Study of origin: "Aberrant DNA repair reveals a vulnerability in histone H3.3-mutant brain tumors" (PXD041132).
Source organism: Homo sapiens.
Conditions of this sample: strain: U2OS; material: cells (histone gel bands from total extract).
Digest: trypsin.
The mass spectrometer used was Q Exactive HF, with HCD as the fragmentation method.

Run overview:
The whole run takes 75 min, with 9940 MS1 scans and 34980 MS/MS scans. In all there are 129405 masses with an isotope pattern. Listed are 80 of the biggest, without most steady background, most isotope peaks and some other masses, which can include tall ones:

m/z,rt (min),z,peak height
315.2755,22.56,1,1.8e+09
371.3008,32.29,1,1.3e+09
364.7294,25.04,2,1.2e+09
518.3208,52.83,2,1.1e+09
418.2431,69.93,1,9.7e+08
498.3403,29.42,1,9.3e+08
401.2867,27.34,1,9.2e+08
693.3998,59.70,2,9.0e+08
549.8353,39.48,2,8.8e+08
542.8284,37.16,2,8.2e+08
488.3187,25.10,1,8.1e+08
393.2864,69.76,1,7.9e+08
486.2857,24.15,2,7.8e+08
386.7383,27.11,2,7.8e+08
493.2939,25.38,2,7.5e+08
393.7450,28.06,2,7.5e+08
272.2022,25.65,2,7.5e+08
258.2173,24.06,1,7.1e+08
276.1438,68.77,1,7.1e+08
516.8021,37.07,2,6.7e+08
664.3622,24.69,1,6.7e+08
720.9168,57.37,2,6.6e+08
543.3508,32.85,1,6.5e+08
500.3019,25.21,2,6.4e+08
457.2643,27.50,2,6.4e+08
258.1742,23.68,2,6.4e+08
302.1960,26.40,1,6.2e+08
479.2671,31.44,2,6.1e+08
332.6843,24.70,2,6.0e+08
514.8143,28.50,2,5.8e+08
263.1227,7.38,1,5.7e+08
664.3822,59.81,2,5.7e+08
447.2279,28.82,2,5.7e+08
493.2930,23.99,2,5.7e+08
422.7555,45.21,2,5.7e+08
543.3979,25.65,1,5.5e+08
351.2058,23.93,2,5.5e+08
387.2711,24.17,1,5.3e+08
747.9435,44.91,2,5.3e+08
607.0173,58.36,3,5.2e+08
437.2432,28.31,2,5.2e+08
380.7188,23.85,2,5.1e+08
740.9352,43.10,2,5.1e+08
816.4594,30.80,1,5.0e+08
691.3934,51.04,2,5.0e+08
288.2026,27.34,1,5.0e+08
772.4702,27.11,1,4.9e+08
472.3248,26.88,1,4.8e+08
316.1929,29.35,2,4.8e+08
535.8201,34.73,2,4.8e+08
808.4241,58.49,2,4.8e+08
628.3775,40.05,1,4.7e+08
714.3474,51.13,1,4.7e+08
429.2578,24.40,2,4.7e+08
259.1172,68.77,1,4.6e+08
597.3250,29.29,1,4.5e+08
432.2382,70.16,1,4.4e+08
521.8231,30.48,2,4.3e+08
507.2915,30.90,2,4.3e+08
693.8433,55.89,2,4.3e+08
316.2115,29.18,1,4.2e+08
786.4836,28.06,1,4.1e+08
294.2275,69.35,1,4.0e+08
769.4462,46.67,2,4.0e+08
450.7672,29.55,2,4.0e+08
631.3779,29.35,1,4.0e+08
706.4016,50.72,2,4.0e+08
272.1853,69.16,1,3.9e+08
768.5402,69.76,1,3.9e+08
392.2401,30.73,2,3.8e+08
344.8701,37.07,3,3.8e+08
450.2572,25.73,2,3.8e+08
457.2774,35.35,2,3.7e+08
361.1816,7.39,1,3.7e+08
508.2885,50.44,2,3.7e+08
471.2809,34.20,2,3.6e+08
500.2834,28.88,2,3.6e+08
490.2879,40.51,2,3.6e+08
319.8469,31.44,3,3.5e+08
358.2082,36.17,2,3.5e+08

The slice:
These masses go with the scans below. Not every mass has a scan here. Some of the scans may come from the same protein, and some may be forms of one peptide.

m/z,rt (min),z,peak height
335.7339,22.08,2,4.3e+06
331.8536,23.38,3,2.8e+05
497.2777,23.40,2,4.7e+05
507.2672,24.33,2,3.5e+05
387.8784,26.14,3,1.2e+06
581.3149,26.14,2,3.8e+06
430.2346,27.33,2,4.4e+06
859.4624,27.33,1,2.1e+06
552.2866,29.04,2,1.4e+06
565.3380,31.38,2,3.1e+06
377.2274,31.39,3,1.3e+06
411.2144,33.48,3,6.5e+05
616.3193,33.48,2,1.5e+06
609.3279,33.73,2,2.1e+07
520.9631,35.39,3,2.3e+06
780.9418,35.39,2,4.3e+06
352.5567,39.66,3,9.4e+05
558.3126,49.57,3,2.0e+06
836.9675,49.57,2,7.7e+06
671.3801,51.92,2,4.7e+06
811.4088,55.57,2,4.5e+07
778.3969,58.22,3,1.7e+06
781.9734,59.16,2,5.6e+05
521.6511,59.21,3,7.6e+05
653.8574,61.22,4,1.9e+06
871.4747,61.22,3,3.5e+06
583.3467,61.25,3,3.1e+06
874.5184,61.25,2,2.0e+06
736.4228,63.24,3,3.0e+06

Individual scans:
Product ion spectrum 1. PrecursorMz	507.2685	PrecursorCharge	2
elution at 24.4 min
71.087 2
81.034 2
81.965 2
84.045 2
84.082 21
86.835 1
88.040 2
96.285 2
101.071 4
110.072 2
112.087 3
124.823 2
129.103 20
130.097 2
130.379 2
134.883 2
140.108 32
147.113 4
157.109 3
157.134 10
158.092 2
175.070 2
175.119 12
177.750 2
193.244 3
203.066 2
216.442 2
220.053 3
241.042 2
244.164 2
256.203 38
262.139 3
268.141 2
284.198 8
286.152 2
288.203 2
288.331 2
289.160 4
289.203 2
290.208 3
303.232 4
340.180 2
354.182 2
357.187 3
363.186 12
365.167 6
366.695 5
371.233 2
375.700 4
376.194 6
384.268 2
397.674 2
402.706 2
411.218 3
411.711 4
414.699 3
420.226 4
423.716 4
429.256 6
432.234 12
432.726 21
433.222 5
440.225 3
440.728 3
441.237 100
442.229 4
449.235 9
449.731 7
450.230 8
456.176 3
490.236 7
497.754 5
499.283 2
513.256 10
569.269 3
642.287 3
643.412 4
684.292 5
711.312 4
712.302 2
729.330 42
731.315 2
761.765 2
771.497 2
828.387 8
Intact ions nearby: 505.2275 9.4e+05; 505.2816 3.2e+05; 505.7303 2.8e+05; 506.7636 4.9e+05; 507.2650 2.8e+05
Identified fragments:
  175.12 y1
  289.16 y3
  376.19 y4
  513.26 y5
  642.29 y6
  729.33 y7
  365.17 y7++
  828.39 y8
  414.70 y8++
  284.20 b2
  371.23 b3
  157.11 y1-H2O
  158.09 y1-NH3
  711.31 y7-H2O
  712.30 y7-NH3
  157.13 a1
  256.20 a2
  497.75 precursor-H2O++
  84.05 Imm-E-H2O
  110.07 Imm-H
  112.09 Imm-R-NH3
Sequence: K(prop)VSEHSGGR via the M+1 peak 40%

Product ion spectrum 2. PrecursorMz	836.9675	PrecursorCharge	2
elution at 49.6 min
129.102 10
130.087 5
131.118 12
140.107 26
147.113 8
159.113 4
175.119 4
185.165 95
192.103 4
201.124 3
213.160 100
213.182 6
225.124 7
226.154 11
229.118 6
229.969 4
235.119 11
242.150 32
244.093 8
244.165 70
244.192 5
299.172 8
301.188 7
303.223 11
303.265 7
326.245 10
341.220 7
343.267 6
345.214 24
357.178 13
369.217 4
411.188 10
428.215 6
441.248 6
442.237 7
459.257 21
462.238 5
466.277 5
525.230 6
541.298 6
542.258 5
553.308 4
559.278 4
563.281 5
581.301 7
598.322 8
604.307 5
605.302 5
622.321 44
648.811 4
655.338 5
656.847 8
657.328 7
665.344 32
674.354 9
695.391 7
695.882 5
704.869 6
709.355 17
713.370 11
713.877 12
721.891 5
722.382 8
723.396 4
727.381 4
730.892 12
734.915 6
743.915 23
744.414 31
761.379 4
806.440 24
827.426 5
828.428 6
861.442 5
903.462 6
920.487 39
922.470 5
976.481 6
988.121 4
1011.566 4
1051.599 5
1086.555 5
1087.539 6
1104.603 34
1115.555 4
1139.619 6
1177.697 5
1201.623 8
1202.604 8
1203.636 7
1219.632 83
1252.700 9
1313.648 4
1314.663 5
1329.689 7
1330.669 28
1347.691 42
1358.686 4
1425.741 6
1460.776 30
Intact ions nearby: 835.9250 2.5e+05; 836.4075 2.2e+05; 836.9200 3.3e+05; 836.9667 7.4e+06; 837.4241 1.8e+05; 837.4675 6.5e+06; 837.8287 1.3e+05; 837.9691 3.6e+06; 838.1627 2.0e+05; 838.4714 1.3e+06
Identified fragments:
  147.11 y1
  244.17 y2
  345.21 y3
  459.26 y4
  622.32 y5
  806.44 y6
  920.49 y7
  1104.60 y8
  1219.63 y9
  1347.69 y10
  674.35 y10++
  1460.78 y11
  730.89 y11++
  213.16 b2
  326.25 b3
  129.10 y1-H2O
  130.09 y1-NH3
  226.15 y2-H2O
  441.25 y4-H2O
  604.31 y5-H2O
  903.46 y7-NH3
  1201.62 y9-H2O
  1202.60 y9-NH3
  1329.69 y10-H2O
  1330.67 y10-NH3
  665.34 y10-H2O++
  721.89 y11-H2O++
  722.38 y11-NH3++
  185.17 a2
  242.15 internal-IQ
  244.09 internal-QD
  299.17 internal-K(prop)N
  341.22 internal-VIQ
  357.18 internal-IQD
  428.22 internal-QDK(prop)
  462.24 internal-NK(prop)Y
  541.30 internal-IQDK(prop)
  542.26 internal-QDK(prop)N
  563.28 internal-K(prop)YNT
  598.32 internal-DK(prop)NK(prop)
Sequence: LVIQDK(prop)NK(prop)YNTPK 90%

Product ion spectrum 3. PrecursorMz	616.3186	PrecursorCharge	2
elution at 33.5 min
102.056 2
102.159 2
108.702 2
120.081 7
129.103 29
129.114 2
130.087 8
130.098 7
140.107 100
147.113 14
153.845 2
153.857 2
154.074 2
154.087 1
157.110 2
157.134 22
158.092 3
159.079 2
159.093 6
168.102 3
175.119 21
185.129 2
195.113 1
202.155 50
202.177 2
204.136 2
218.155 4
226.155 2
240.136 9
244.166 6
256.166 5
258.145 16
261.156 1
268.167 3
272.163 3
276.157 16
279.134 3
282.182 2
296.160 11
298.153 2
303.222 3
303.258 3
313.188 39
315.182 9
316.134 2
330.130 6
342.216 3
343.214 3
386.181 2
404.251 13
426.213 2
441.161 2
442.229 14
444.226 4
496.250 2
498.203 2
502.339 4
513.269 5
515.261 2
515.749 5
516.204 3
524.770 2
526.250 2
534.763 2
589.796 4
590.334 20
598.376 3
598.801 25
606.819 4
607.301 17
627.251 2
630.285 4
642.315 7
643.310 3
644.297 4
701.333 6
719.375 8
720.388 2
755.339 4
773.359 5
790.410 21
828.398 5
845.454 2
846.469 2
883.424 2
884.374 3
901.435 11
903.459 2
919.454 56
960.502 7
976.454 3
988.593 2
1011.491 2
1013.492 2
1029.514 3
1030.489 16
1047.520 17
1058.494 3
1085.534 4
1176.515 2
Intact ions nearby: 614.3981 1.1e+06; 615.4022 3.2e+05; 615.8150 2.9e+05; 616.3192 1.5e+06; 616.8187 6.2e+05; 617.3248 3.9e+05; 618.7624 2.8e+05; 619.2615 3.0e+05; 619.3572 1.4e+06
Identified fragments:
  147.11 y1
  276.16 y2
  404.25 y3
  590.33 y4
  719.38 y5
  790.41 y6
  919.45 y7
  1047.52 y8
  313.19 b2
  442.23 b3
  513.27 b4
  642.32 b5
  828.40 b6
  1085.53 b8
  129.10 y1-H2O
  130.09 y1-NH3
  258.15 y2-H2O
  901.44 y7-H2O
  1029.51 y8-H2O
  1030.49 y8-NH3
  515.26 y8-H2O++
  515.75 y8-NH3++
  296.16 b2-NH3
  496.25 b4-NH3
  534.76 b8-NH3++
  157.13 a1
  315.18 internal-WK
  330.13 internal-EAE
  426.21 internal-EWK-H2O
  444.23 internal-EWK
  102.06 Imm-E
  159.09 Imm-W
Sequence: K(prop)QEAEWKEK 90%

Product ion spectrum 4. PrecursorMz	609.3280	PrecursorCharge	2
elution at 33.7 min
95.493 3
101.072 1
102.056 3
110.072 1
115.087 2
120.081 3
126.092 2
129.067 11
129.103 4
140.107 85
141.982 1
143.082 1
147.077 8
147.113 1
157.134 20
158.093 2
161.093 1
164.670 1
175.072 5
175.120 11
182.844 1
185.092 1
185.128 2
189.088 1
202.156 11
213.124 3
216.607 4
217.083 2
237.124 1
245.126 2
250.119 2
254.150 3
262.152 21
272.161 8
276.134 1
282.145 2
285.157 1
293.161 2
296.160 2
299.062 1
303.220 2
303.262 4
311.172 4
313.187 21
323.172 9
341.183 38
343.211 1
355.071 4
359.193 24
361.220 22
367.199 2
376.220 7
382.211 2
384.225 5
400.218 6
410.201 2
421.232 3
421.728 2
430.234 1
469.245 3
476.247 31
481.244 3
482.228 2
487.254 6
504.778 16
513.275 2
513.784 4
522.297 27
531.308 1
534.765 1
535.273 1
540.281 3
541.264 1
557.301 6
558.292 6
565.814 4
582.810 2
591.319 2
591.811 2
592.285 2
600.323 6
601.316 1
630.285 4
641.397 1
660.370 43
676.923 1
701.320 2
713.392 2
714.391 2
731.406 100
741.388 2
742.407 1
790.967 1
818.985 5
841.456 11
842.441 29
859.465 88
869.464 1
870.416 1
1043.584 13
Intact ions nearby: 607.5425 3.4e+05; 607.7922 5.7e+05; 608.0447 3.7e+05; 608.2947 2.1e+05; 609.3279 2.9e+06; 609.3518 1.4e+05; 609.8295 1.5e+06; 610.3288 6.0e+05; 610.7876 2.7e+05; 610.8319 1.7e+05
Identified fragments:
  175.12 y1
  262.15 y2
  361.22 y3
  476.25 y4
  660.37 y5
  731.41 y6
  859.47 y7
  430.23 y7++
  1043.58 y8
  522.30 y8++
  565.81 y9++
  175.07 b2
  359.19 b3
  487.25 b4
  558.29 b5
  742.41 b6
  158.09 y1-NH3
  245.13 y2-NH3
  343.21 y3-H2O
  713.39 y6-H2O
  841.46 y7-H2O
  842.44 y7-NH3
  421.23 y7-H2O++
  513.78 y8-NH3++
  557.30 y9-NH3++
  341.18 b3-H2O
  469.25 b4-H2O
  540.28 b5-H2O
  541.26 b5-NH3
  147.08 a2
  600.32 precursor-H2O++
  254.15 internal-SK(prop)-H2O
  272.16 internal-SK(prop)
  313.19 internal-K(prop)Q
  382.21 internal-SK(prop)Q-H2O
  384.23 internal-K(prop)QA
  400.22 internal-SK(prop)Q
  101.07 Imm-Q
Sequence: SSK(prop)QAK(prop)DVSR 90%

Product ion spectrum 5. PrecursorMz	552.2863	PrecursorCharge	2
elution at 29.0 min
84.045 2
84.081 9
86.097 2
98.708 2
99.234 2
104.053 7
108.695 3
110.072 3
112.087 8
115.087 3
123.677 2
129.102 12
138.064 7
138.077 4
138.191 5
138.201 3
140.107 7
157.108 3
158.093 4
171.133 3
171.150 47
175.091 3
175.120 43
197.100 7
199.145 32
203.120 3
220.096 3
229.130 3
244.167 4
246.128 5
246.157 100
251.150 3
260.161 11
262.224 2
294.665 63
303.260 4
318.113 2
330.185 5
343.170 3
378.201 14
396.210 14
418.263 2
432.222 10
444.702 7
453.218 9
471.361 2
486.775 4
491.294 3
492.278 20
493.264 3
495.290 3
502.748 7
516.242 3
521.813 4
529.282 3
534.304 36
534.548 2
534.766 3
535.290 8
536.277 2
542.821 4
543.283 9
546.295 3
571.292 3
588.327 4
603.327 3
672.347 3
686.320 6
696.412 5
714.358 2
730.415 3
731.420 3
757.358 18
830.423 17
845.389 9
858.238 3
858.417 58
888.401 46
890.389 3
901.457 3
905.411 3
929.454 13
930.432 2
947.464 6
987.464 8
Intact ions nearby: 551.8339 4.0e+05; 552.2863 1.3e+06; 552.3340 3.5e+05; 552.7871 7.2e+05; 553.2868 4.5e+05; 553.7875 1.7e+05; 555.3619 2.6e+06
Identified fragments:
  175.12 y1
  246.16 y2
  432.22 y4
  588.33 y5
  294.67 y5++
  453.22 y8++
  502.75 y9++
  199.15 b2
  330.19 b3
  516.24 b5
  672.35 b6
  858.42 b8
  929.45 b9
  157.11 y1-H2O
  158.09 y1-NH3
  229.13 y2-NH3
  571.29 y5-NH3
  686.32 y6-NH3
  343.17 y6-H2O++
  757.36 y7-NH3
  888.40 y8-NH3
  444.70 y8-NH3++
  987.46 y9-NH3
  171.15 a2
  830.42 a8
  901.46 a9
  543.28 precursor-H2O++
  318.11 internal-MAD
  84.05 Imm-E-H2O
  104.05 Imm-M
  112.09 Imm-R-NH3
Sequence: VVMADRGEAR 99%

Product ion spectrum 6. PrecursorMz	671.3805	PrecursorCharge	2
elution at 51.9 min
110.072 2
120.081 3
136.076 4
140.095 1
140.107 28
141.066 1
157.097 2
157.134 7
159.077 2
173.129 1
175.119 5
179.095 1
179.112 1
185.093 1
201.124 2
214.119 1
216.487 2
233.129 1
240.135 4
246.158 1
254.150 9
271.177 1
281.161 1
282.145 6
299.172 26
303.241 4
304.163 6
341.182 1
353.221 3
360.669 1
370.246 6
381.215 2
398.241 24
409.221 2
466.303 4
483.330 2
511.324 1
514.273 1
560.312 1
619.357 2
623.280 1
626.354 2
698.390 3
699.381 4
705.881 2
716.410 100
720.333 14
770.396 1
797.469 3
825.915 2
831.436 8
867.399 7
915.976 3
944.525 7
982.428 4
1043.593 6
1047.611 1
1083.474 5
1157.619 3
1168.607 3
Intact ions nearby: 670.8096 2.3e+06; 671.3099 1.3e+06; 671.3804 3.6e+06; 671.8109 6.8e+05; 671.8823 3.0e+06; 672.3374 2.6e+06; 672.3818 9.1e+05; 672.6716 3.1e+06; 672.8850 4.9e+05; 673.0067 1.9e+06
Identified fragments:
  175.12 y1
  246.16 y2
  409.22 y3
  619.36 y5
  716.41 y6
  831.44 y7
  944.53 y8
  1043.59 y9
  1157.62 y10
  299.17 b2
  398.24 b3
  511.32 b4
  626.35 b5
  699.38 y6-NH3
  281.16 b2-H2O
  282.15 b2-NH3
  381.22 b3-NH3
  157.13 a1
  271.18 a2
  370.25 a3
  483.33 a4
  214.12 internal-NV
  136.08 Imm-Y
Sequence: K(prop)NVIDPPIYAR 85%

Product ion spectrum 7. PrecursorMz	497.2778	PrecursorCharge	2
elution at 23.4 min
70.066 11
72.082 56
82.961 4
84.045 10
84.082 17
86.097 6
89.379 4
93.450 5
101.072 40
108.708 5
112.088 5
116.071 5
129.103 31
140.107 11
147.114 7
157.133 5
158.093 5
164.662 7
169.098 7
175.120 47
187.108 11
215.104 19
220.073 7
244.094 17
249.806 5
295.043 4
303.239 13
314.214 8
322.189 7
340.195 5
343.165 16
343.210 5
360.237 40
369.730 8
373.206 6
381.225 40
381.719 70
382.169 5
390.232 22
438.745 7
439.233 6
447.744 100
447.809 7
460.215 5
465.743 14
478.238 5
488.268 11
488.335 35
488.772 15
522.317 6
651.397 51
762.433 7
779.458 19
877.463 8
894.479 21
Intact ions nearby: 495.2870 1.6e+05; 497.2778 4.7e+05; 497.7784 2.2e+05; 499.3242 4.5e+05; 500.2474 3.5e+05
Identified fragments:
  175.12 y1
  360.24 y3
  488.34 y4
  651.40 y5
  779.46 y6
  390.23 y6++
  894.48 y7
  447.74 y7++
  215.10 b2
  343.17 b3
  158.09 y1-NH3
  343.21 y3-NH3
  762.43 y6-NH3
  381.72 y6-NH3++
  877.46 y7-NH3
  438.75 y7-H2O++
  439.23 y7-NH3++
  187.11 a2
  488.77 precursor-NH3++
  244.09 internal-DQ
  72.08 Imm-V
  84.05 Imm-Q-NH3
  84.08 Imm-K-NH3
  101.07 Imm-Q
  112.09 Imm-R-NH3
Sequence: VDQYKGKR 99%

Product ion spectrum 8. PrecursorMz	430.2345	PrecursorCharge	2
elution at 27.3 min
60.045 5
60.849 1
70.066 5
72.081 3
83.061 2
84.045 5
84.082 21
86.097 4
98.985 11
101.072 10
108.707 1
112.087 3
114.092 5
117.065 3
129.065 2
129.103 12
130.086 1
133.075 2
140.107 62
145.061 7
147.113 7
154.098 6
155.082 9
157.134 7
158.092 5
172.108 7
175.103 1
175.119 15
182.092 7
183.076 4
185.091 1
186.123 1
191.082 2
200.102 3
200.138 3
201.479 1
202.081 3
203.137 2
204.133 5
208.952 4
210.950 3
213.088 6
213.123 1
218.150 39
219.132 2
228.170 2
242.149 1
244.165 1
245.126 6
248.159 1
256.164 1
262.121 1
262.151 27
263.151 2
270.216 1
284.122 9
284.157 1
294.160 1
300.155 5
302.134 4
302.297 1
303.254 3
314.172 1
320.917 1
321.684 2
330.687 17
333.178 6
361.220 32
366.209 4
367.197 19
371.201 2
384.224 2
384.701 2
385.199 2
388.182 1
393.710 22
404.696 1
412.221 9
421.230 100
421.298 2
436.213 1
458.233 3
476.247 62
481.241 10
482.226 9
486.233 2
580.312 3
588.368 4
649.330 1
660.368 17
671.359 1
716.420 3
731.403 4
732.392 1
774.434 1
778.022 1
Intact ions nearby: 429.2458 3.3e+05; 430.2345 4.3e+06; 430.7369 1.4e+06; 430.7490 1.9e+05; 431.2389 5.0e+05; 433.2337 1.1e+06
Relative to scan 4, the neutral mass is about 358.19 Da lighter. The peaks in common include scan 4's y1, y2, y3, y4, y5 and y6. Moved by the same mass: that scan's b5 to 200.10 (b2 here), b6 to 384.22 (b3 here).
Identified fragments:
  175.12 y1
  262.15 y2
  361.22 y3
  476.25 y4
  660.37 y5
  330.69 y5++
  731.40 y6
  366.21 y6++
  200.10 b2
  384.22 b3
  158.09 y1-NH3
  245.13 y2-NH3
  458.23 y4-H2O
  321.68 y5-H2O++
  182.09 b2-H2O
  183.08 b2-NH3
  367.20 b3-NH3
  481.24 b4-H2O
  482.23 b4-NH3
  580.31 b5-H2O
  101.07 a1
  172.11 a2
  421.23 precursor-H2O++
  228.17 internal-AK(prop)-CO
  256.16 internal-AK(prop)
  284.12 internal-DVS-H2O
  300.16 internal-K(prop)D
  302.13 internal-DVS
  60.05 Imm-S
  72.08 Imm-V
  84.05 Imm-Q-NH3
  112.09 Imm-R-NH3
Sequence: QAK(prop)DVSR 90%

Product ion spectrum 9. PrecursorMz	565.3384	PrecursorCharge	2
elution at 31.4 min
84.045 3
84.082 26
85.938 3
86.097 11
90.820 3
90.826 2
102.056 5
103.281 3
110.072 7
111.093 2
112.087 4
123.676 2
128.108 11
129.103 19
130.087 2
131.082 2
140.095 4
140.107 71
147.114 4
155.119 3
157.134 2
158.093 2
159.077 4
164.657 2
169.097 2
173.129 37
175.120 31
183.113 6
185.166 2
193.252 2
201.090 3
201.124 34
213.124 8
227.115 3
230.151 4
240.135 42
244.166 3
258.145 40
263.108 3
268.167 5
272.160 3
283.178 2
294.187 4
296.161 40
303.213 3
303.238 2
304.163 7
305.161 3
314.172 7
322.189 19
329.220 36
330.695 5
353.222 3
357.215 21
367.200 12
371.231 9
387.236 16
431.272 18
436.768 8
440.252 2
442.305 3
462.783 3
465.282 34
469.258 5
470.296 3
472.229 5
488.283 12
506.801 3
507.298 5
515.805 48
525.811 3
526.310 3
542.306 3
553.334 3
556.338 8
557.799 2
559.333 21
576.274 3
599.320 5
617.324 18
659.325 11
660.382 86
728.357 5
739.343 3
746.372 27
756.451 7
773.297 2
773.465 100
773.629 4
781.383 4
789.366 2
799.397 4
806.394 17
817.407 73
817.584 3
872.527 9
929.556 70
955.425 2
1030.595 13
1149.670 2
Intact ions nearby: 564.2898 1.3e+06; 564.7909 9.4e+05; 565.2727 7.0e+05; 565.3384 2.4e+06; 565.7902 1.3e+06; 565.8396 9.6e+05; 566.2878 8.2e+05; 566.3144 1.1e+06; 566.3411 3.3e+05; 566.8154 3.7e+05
Identified fragments:
  175.12 y1
  303.21 y2
  431.27 y4
  559.33 y5
  660.38 y6
  330.70 y6++
  773.47 y7
  387.24 y7++
  872.53 y8
  436.77 y8++
  929.56 y9
  465.28 y9++
  1030.60 y10
  515.81 y10++
  201.12 b2
  258.15 b3
  357.22 b4
  470.30 b5
  158.09 y1-NH3
  542.31 y5-NH3
  506.80 y10-H2O++
  183.11 b2-H2O
  240.14 b3-H2O
  553.33 b6-H2O
  173.13 a2
  230.15 a3
  329.22 a4
  442.31 a5
  556.34 precursor-H2O++
  131.08 internal-TG-CO
  159.08 internal-TG
  371.23 internal-TGVI
  84.05 Imm-Q-NH3
  84.08 Imm-K-NH3
  86.10 Imm-L/I
  112.09 Imm-R-NH3
Sequence: VTGVITQGAKR 99%

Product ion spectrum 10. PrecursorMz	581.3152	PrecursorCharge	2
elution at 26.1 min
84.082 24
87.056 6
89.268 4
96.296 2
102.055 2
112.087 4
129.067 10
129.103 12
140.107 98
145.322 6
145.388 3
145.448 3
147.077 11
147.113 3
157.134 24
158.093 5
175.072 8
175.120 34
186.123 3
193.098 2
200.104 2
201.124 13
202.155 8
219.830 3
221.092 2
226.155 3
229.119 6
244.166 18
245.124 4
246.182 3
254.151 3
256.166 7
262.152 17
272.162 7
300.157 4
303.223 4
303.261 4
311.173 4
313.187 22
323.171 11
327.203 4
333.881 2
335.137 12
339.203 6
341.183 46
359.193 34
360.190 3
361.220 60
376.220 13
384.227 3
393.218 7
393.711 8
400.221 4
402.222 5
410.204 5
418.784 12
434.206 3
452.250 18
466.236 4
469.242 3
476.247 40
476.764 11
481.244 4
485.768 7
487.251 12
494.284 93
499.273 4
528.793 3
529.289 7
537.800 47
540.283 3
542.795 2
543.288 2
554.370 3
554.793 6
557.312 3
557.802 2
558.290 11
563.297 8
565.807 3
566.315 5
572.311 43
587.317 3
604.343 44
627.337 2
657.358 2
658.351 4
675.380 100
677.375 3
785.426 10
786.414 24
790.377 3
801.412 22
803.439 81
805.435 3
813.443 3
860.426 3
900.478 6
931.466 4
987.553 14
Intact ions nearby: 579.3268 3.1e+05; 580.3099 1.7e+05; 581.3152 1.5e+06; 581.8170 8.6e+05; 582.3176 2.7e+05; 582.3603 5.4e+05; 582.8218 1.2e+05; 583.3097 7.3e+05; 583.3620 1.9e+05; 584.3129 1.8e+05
Against scan 4, this peptide measures about 56.03 Da lighter. Recurring here: scan 4's b2, b3, b4, b5, y1, y2, y3 and y4. Moved by the same mass, divided by the ion's charge: scan 4's y5 to 604.34, y6 to 675.38, y7 to 803.44, y7++ to 402.22, y8 to 987.55.
Identified fragments:
  175.12 y1
  262.15 y2
  361.22 y3
  476.25 y4
  604.34 y5
  675.38 y6
  803.44 y7
  402.22 y7++
  987.55 y8
  494.28 y8++
  537.80 y9++
  175.07 b2
  359.19 b3
  487.25 b4
  558.29 b5
  801.41 b7
  900.48 b8
  158.09 y1-NH3
  245.12 y2-NH3
  587.32 y5-NH3
  658.35 y6-NH3
  785.43 y7-H2O
  786.41 y7-NH3
  393.22 y7-H2O++
  393.71 y7-NH3++
  485.77 y8-NH3++
  528.79 y9-H2O++
  529.29 y9-NH3++
  341.18 b3-H2O
  469.24 b4-H2O
  540.28 b5-H2O
  147.08 a2
  572.31 precursor-H2O++
  200.10 internal-QA
  244.17 internal-SK(prop)-CO
  254.15 internal-SK(prop)-H2O
  272.16 internal-SK(prop)
  313.19 internal-K(prop)Q
  384.23 internal-K(prop)QA
  400.22 internal-SK(prop)Q
  84.08 Imm-K-NH3
  112.09 Imm-R-NH3
Sequence: SSK(prop)QAKDVSR 90%

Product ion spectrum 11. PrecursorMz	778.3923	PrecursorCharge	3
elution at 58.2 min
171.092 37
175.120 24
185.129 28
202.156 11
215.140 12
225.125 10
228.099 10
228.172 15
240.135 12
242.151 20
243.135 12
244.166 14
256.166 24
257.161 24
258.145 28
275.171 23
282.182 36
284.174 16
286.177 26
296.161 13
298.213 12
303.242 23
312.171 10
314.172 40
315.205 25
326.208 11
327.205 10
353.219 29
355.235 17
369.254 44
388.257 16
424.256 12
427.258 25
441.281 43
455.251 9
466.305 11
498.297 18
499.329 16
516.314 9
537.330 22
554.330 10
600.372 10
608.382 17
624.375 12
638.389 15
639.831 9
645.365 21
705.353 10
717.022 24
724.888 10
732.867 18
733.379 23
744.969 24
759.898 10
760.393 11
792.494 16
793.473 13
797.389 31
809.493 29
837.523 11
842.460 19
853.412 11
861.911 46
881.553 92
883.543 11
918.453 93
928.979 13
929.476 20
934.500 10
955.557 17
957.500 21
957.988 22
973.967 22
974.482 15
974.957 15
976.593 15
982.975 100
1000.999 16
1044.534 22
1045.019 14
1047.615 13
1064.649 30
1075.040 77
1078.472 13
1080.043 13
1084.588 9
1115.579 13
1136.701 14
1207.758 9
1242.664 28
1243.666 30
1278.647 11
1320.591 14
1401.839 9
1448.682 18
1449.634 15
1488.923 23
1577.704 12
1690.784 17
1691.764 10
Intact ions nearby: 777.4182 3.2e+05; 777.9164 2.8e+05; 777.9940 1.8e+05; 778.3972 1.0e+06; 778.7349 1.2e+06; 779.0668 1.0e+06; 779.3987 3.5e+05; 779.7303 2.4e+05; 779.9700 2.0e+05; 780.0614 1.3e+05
Identified fragments:
  275.17 y2
  388.26 y3
  516.31 y4
  645.37 y5
  760.39 y6
  1044.53 y8
  1115.58 y9
  1278.65 y10
  639.83 y10++
  732.87 y11++
  797.39 y12++
  861.91 y13++
  918.45 y14++
  982.98 y15++
  1075.04 y16++
  717.02 y16+++
  185.13 b2
  369.25 b3
  498.30 b4
  257.16 y2-H2O
  258.15 y2-NH3
  314.17 y5-H2O++
  973.97 y15-H2O++
  427.26 internal-IK(prop)E
Sequence: AIK(prop)ELEEWYARQDEQLQK 90%

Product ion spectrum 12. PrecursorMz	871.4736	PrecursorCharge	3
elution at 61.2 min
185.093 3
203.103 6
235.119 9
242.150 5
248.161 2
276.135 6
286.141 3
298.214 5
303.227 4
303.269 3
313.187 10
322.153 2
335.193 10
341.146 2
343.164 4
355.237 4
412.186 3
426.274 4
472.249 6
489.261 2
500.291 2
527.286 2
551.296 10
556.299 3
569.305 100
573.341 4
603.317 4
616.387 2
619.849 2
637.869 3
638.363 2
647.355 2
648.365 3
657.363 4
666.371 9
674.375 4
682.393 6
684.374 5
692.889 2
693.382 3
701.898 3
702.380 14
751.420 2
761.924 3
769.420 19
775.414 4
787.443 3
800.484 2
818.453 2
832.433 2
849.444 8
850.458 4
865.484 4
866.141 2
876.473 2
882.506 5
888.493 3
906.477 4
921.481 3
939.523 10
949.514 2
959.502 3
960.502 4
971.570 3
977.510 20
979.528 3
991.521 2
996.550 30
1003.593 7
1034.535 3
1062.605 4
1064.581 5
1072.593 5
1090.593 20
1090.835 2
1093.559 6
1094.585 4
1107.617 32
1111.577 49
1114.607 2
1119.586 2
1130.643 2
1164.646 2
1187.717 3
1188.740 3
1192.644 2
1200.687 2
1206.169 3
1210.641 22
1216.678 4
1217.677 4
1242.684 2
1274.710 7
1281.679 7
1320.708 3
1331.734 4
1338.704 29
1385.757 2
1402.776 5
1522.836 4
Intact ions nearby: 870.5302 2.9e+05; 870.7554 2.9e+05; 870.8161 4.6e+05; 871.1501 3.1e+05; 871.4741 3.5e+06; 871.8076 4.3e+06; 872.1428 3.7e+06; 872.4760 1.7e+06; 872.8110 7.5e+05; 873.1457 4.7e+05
Identified fragments:
  248.16 y2
  335.19 y3
  472.25 y4
  569.31 y5
  682.39 y6
  769.42 y7
  882.51 y8
  939.52 y9
  996.55 y10
  1111.58 y11
  556.30 y11++
  1210.64 y12
  1281.68 y13
  1338.70 y14
  1522.84 y15
  761.92 y15++
  818.45 y16++
  203.10 b2
  603.32 b6
  702.38 b7
  849.44 b8
  906.48 b9
  977.51 b10
  489.26 b10++
  1090.59 b11
  1274.71 b12
  637.87 b12++
  1331.73 b13
  666.37 b13++
  1402.78 b14
  701.90 b14++
  751.42 b15++
  551.30 y5-H2O
  979.53 y10-NH3
  1093.56 y11-H2O
  1192.64 y12-H2O
  1320.71 y14-H2O
  185.09 b2-H2O
  286.14 b3-H2O
  343.16 b4-H2O
  684.37 b7-H2O
  832.43 b8-NH3
  959.50 b10-H2O
  1072.59 b11-H2O
  657.36 b13-H2O++
  1385.76 b14-NH3
  692.89 b14-H2O++
  693.38 b14-NH3++
  949.51 a10
  865.48 precursor-H2O+++
  235.12 internal-PH
  242.15 internal-K(prop)G
  276.14 internal-FGA
  298.21 internal-LK(prop)
  313.19 internal-K(prop)GA
  322.15 internal-PHS
  355.24 internal-LK(prop)G
  426.27 internal-GALK(prop)
Sequence: TTTGNKVFGALK(prop)GAVDGGLSIPHSTK 90%

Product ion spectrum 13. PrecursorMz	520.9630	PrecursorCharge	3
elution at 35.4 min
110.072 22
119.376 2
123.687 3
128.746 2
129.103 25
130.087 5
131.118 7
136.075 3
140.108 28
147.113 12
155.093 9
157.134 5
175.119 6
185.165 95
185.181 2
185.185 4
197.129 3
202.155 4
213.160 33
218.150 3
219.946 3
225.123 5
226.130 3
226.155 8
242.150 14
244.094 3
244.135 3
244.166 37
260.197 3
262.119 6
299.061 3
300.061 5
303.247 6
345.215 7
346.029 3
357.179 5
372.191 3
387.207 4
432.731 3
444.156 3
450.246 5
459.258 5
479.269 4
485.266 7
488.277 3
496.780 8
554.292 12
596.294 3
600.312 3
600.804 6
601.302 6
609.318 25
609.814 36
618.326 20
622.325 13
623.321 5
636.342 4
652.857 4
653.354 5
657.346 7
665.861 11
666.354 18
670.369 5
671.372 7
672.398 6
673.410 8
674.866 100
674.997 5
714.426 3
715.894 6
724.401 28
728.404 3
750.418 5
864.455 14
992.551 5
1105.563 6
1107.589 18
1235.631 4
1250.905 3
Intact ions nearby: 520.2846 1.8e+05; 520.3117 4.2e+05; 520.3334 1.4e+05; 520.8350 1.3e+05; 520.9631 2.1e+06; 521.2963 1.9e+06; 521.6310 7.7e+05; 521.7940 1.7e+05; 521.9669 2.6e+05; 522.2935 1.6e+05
Relative to scan 2, this peptide measures about 112.05 Da lighter. The peaks in common include that scan's b2, y1, y2, y3, y4 and y5. Moved by the same mass, divided by the ion's charge: that scan's y8 to 992.55, y9 to 1107.59, y10 to 1235.63, y10++ to 618.33, y11++ to 674.87.
Identified fragments:
  147.11 y1
  244.17 y2
  345.22 y3
  459.26 y4
  622.33 y5
  750.42 y6
  864.46 y7
  432.73 y7++
  992.55 y8
  496.78 y8++
  1107.59 y9
  554.29 y9++
  1235.63 y10
  618.33 y10++
  674.87 y11++
  450.25 y11+++
  724.40 y12++
  213.16 b2
  129.10 y1-H2O
  130.09 y1-NH3
  226.16 y2-H2O
  609.32 y10-H2O++
  609.81 y10-NH3++
  665.86 y11-H2O++
  666.35 y11-NH3++
  715.89 y12-NH3++
  185.17 a2
  242.15 internal-IQ
  244.09 internal-QD
  357.18 internal-IQD
  372.19 internal-QDK
  136.08 Imm-Y
Sequence: LVIQDKNKYNTPK 99%

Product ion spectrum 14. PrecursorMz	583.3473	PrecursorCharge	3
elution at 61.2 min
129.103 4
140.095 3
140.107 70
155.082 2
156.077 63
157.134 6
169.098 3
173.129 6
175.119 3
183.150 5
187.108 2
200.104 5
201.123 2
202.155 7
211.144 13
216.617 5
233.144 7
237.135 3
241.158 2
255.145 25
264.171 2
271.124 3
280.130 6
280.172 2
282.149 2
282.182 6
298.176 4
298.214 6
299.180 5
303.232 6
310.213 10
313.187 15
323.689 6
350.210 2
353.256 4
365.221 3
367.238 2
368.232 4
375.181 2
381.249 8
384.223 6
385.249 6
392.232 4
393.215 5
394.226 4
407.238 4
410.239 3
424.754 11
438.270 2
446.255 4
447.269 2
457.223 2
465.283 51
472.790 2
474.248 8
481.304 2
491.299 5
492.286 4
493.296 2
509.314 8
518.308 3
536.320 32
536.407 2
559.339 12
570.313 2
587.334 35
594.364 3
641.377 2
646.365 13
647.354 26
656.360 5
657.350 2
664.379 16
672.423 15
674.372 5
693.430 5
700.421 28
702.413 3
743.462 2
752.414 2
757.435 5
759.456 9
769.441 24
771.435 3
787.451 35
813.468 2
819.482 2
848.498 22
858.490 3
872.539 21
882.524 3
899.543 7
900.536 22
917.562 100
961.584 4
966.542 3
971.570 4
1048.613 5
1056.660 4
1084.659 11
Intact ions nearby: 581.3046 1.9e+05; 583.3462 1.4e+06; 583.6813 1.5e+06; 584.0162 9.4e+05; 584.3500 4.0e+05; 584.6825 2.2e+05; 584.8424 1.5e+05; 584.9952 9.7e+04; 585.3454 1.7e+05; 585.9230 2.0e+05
Identified fragments:
  156.08 y1
  255.15 y2
  368.23 y3
  465.28 y4
  233.14 y4++
  536.32 y5
  664.38 y6
  848.50 y7
  424.75 y7++
  961.58 y8
  1048.61 y9
  375.18 b3
  474.25 b4
  587.33 b5
  700.42 b6
  787.45 b7
  394.23 b7++
  900.54 b8
  1084.66 b9
  237.14 y2-H2O
  447.27 y4-H2O
  647.35 y6-NH3
  271.12 b2-NH3
  457.22 b4-NH3
  570.31 b5-NH3
  769.44 b7-H2O
  882.52 b8-H2O
  446.26 a4
  559.34 a5
  672.42 a6
  759.46 a7
  872.54 a8
  1056.66 a9
  169.10 internal-AP
  173.13 internal-IS-CO
  183.15 internal-PL-CO
  187.11 internal-SV
  200.10 internal-QA
  201.12 internal-IS
  211.14 internal-PL
  282.18 internal-APL
  298.21 internal-LK(prop)
  310.21 internal-PLV
  313.19 internal-K(prop)Q
  381.25 internal-APLV
  384.22 internal-K(prop)QA
  410.24 internal-QAPL
Sequence: MRSVLISLK(prop)QAPLVH 90%

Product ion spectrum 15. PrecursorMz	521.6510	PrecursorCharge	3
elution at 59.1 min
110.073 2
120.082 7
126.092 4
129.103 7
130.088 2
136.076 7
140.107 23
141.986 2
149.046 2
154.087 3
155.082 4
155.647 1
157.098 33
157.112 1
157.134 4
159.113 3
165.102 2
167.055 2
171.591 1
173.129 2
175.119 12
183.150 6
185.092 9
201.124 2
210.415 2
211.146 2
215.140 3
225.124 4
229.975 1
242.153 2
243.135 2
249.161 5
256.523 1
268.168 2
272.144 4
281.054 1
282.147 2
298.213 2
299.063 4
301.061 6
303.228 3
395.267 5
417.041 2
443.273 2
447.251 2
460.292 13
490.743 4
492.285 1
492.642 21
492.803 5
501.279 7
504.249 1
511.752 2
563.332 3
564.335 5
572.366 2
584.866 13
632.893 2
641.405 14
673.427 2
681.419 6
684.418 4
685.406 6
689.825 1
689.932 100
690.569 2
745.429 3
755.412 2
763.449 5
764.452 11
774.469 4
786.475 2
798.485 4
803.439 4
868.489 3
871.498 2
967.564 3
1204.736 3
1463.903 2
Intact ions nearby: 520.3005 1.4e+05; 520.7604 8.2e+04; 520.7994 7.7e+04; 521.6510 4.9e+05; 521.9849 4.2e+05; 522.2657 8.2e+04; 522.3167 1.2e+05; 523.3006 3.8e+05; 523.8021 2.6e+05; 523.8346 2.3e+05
Identified fragments:
  175.12 y1
  572.37 y4
  443.27 y7++
  492.80 y8++
  584.87 y9++
  641.41 y10++
  689.93 y11++
  460.29 y11+++
  492.64 y12+++
  185.09 b2
  282.15 b3
  755.41 y6-NH3
  967.56 y8-NH3
  632.89 y10-NH3++
  681.42 y11-NH3++
  774.47 b7-NH3
  157.10 a2
  183.15 internal-PL-CO
  211.15 internal-PL
  242.15 internal-QL
  298.21 internal-LK(prop)
  395.27 internal-PLK(prop)
Sequence: SPPLK(prop)VLAEQLRR 90%

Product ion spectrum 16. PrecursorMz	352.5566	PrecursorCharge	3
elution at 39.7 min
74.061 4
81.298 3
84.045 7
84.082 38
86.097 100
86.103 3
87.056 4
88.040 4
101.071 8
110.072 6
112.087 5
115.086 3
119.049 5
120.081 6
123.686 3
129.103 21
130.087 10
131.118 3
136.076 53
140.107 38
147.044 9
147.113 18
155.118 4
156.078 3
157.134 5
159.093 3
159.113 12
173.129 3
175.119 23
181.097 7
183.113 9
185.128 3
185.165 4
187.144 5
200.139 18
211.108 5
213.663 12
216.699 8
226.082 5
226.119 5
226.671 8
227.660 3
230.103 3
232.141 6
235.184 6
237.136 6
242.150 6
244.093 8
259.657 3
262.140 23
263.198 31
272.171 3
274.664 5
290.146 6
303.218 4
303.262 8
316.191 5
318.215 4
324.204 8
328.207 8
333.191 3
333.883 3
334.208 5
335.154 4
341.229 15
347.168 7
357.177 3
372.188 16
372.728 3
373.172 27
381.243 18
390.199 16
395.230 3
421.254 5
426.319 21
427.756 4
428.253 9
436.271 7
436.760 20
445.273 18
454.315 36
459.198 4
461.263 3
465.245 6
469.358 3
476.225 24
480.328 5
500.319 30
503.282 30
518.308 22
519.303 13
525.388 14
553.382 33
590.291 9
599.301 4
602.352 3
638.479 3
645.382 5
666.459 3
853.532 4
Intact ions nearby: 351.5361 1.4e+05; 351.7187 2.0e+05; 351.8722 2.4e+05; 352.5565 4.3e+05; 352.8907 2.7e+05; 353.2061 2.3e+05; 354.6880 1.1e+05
Identified fragments:
  147.11 y1
  74.06 y1++
  262.14 y2
  390.20 y3
  503.28 y4
  602.35 y5
  436.27 y7++
  341.23 b2
  454.32 b3
  227.66 b3++
  553.38 b4
  666.46 b5
  129.10 y1-H2O
  130.09 y1-NH3
  372.19 y3-H2O
  373.17 y3-NH3
  853.53 y7-H2O
  427.76 y7-NH3++
  324.20 b2-NH3
  157.13 a1
  426.32 a3
  525.39 a4
  357.18 internal-IQD
  84.05 Imm-Q-NH3
  84.08 Imm-K-NH3
  86.10 Imm-L/I
  88.04 Imm-D
  101.07 Imm-Q
  112.09 Imm-R-NH3
Sequence: K(prop)RLVIQDK 80%; alternatively (prop)-KRLVIQDK 5%
Positional isomers that this scan does not fully resolve.

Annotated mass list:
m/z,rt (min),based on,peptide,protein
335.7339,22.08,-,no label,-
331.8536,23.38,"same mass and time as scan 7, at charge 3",VDQYKGKR,TXNDC5
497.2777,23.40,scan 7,VDQYKGKR,TXNDC5
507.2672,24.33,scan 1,K(prop)VSEHSGGR via the M+1 peak (only a guess),"TXNDC5, if the peptide is right"
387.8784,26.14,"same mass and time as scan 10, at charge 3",SSK(prop)QAKDVSR,CLTA
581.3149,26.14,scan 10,SSK(prop)QAKDVSR,CLTA
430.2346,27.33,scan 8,QAK(prop)DVSR,CLTA
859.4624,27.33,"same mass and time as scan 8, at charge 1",QAK(prop)DVSR,CLTA
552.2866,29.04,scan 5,VVMADRGEAR,RMI2
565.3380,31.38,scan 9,VTGVITQGAKR,EDIL3
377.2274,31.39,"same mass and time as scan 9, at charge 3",VTGVITQGAKR,EDIL3
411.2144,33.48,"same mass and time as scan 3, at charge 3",K(prop)QEAEWKEK,CLTA
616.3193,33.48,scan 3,K(prop)QEAEWKEK,CLTA
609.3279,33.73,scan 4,SSK(prop)QAK(prop)DVSR,CLTA
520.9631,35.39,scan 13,LVIQDKNKYNTPK,RPL5
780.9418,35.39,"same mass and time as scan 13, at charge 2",LVIQDKNKYNTPK,RPL5
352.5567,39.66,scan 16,K(prop)RLVIQDK (site uncertain),RPL5
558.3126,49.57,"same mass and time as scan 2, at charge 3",LVIQDK(prop)NK(prop)YNTPK,RPL5
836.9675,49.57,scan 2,LVIQDK(prop)NK(prop)YNTPK,RPL5
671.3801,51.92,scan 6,K(prop)NVIDPPIYAR,EDIL3
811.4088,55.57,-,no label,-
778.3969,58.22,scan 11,AIK(prop)ELEEWYARQDEQLQK,CLTA
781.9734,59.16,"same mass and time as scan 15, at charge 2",SPPLK(prop)VLAEQLRR,RMI2
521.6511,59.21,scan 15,SPPLK(prop)VLAEQLRR,RMI2
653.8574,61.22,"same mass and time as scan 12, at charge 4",TTTGNKVFGALK(prop)GAVDGGLSIPHSTK,RPL5
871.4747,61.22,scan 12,TTTGNKVFGALK(prop)GAVDGGLSIPHSTK,RPL5
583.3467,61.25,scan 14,MRSVLISLK(prop)QAPLVH,CLTA
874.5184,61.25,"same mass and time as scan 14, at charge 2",MRSVLISLK(prop)QAPLVH,CLTA
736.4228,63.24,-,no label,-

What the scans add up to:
- Scans 2, 12, 13 and 16: 3 peptides of Large ribosomal subunit protein uL18 (RPL5, P46777). These scans cover residues 34-48 and 153-178 of its 297 residues.
- Scans 3, 4, 8, 10, 11 and 14: 5 peptides of Clathrin light chain A (CLTA, P09496). These scans cover residues 130-156 and 224-248 of its 248 residues.
- Scans 5 and 15: 2 peptides of RecQ-mediated genome instability protein 2 (RMI2, Q96E14). These scans cover residues 20-32 and 64-73 of its 147 residues.
- Scans 6 and 9: 2 peptides of EGF-like repeat and discoidin I-like domain-containing protein 3 (EDIL3, O43854). These scans cover residues 226-236 and 444-454 of its 480 residues.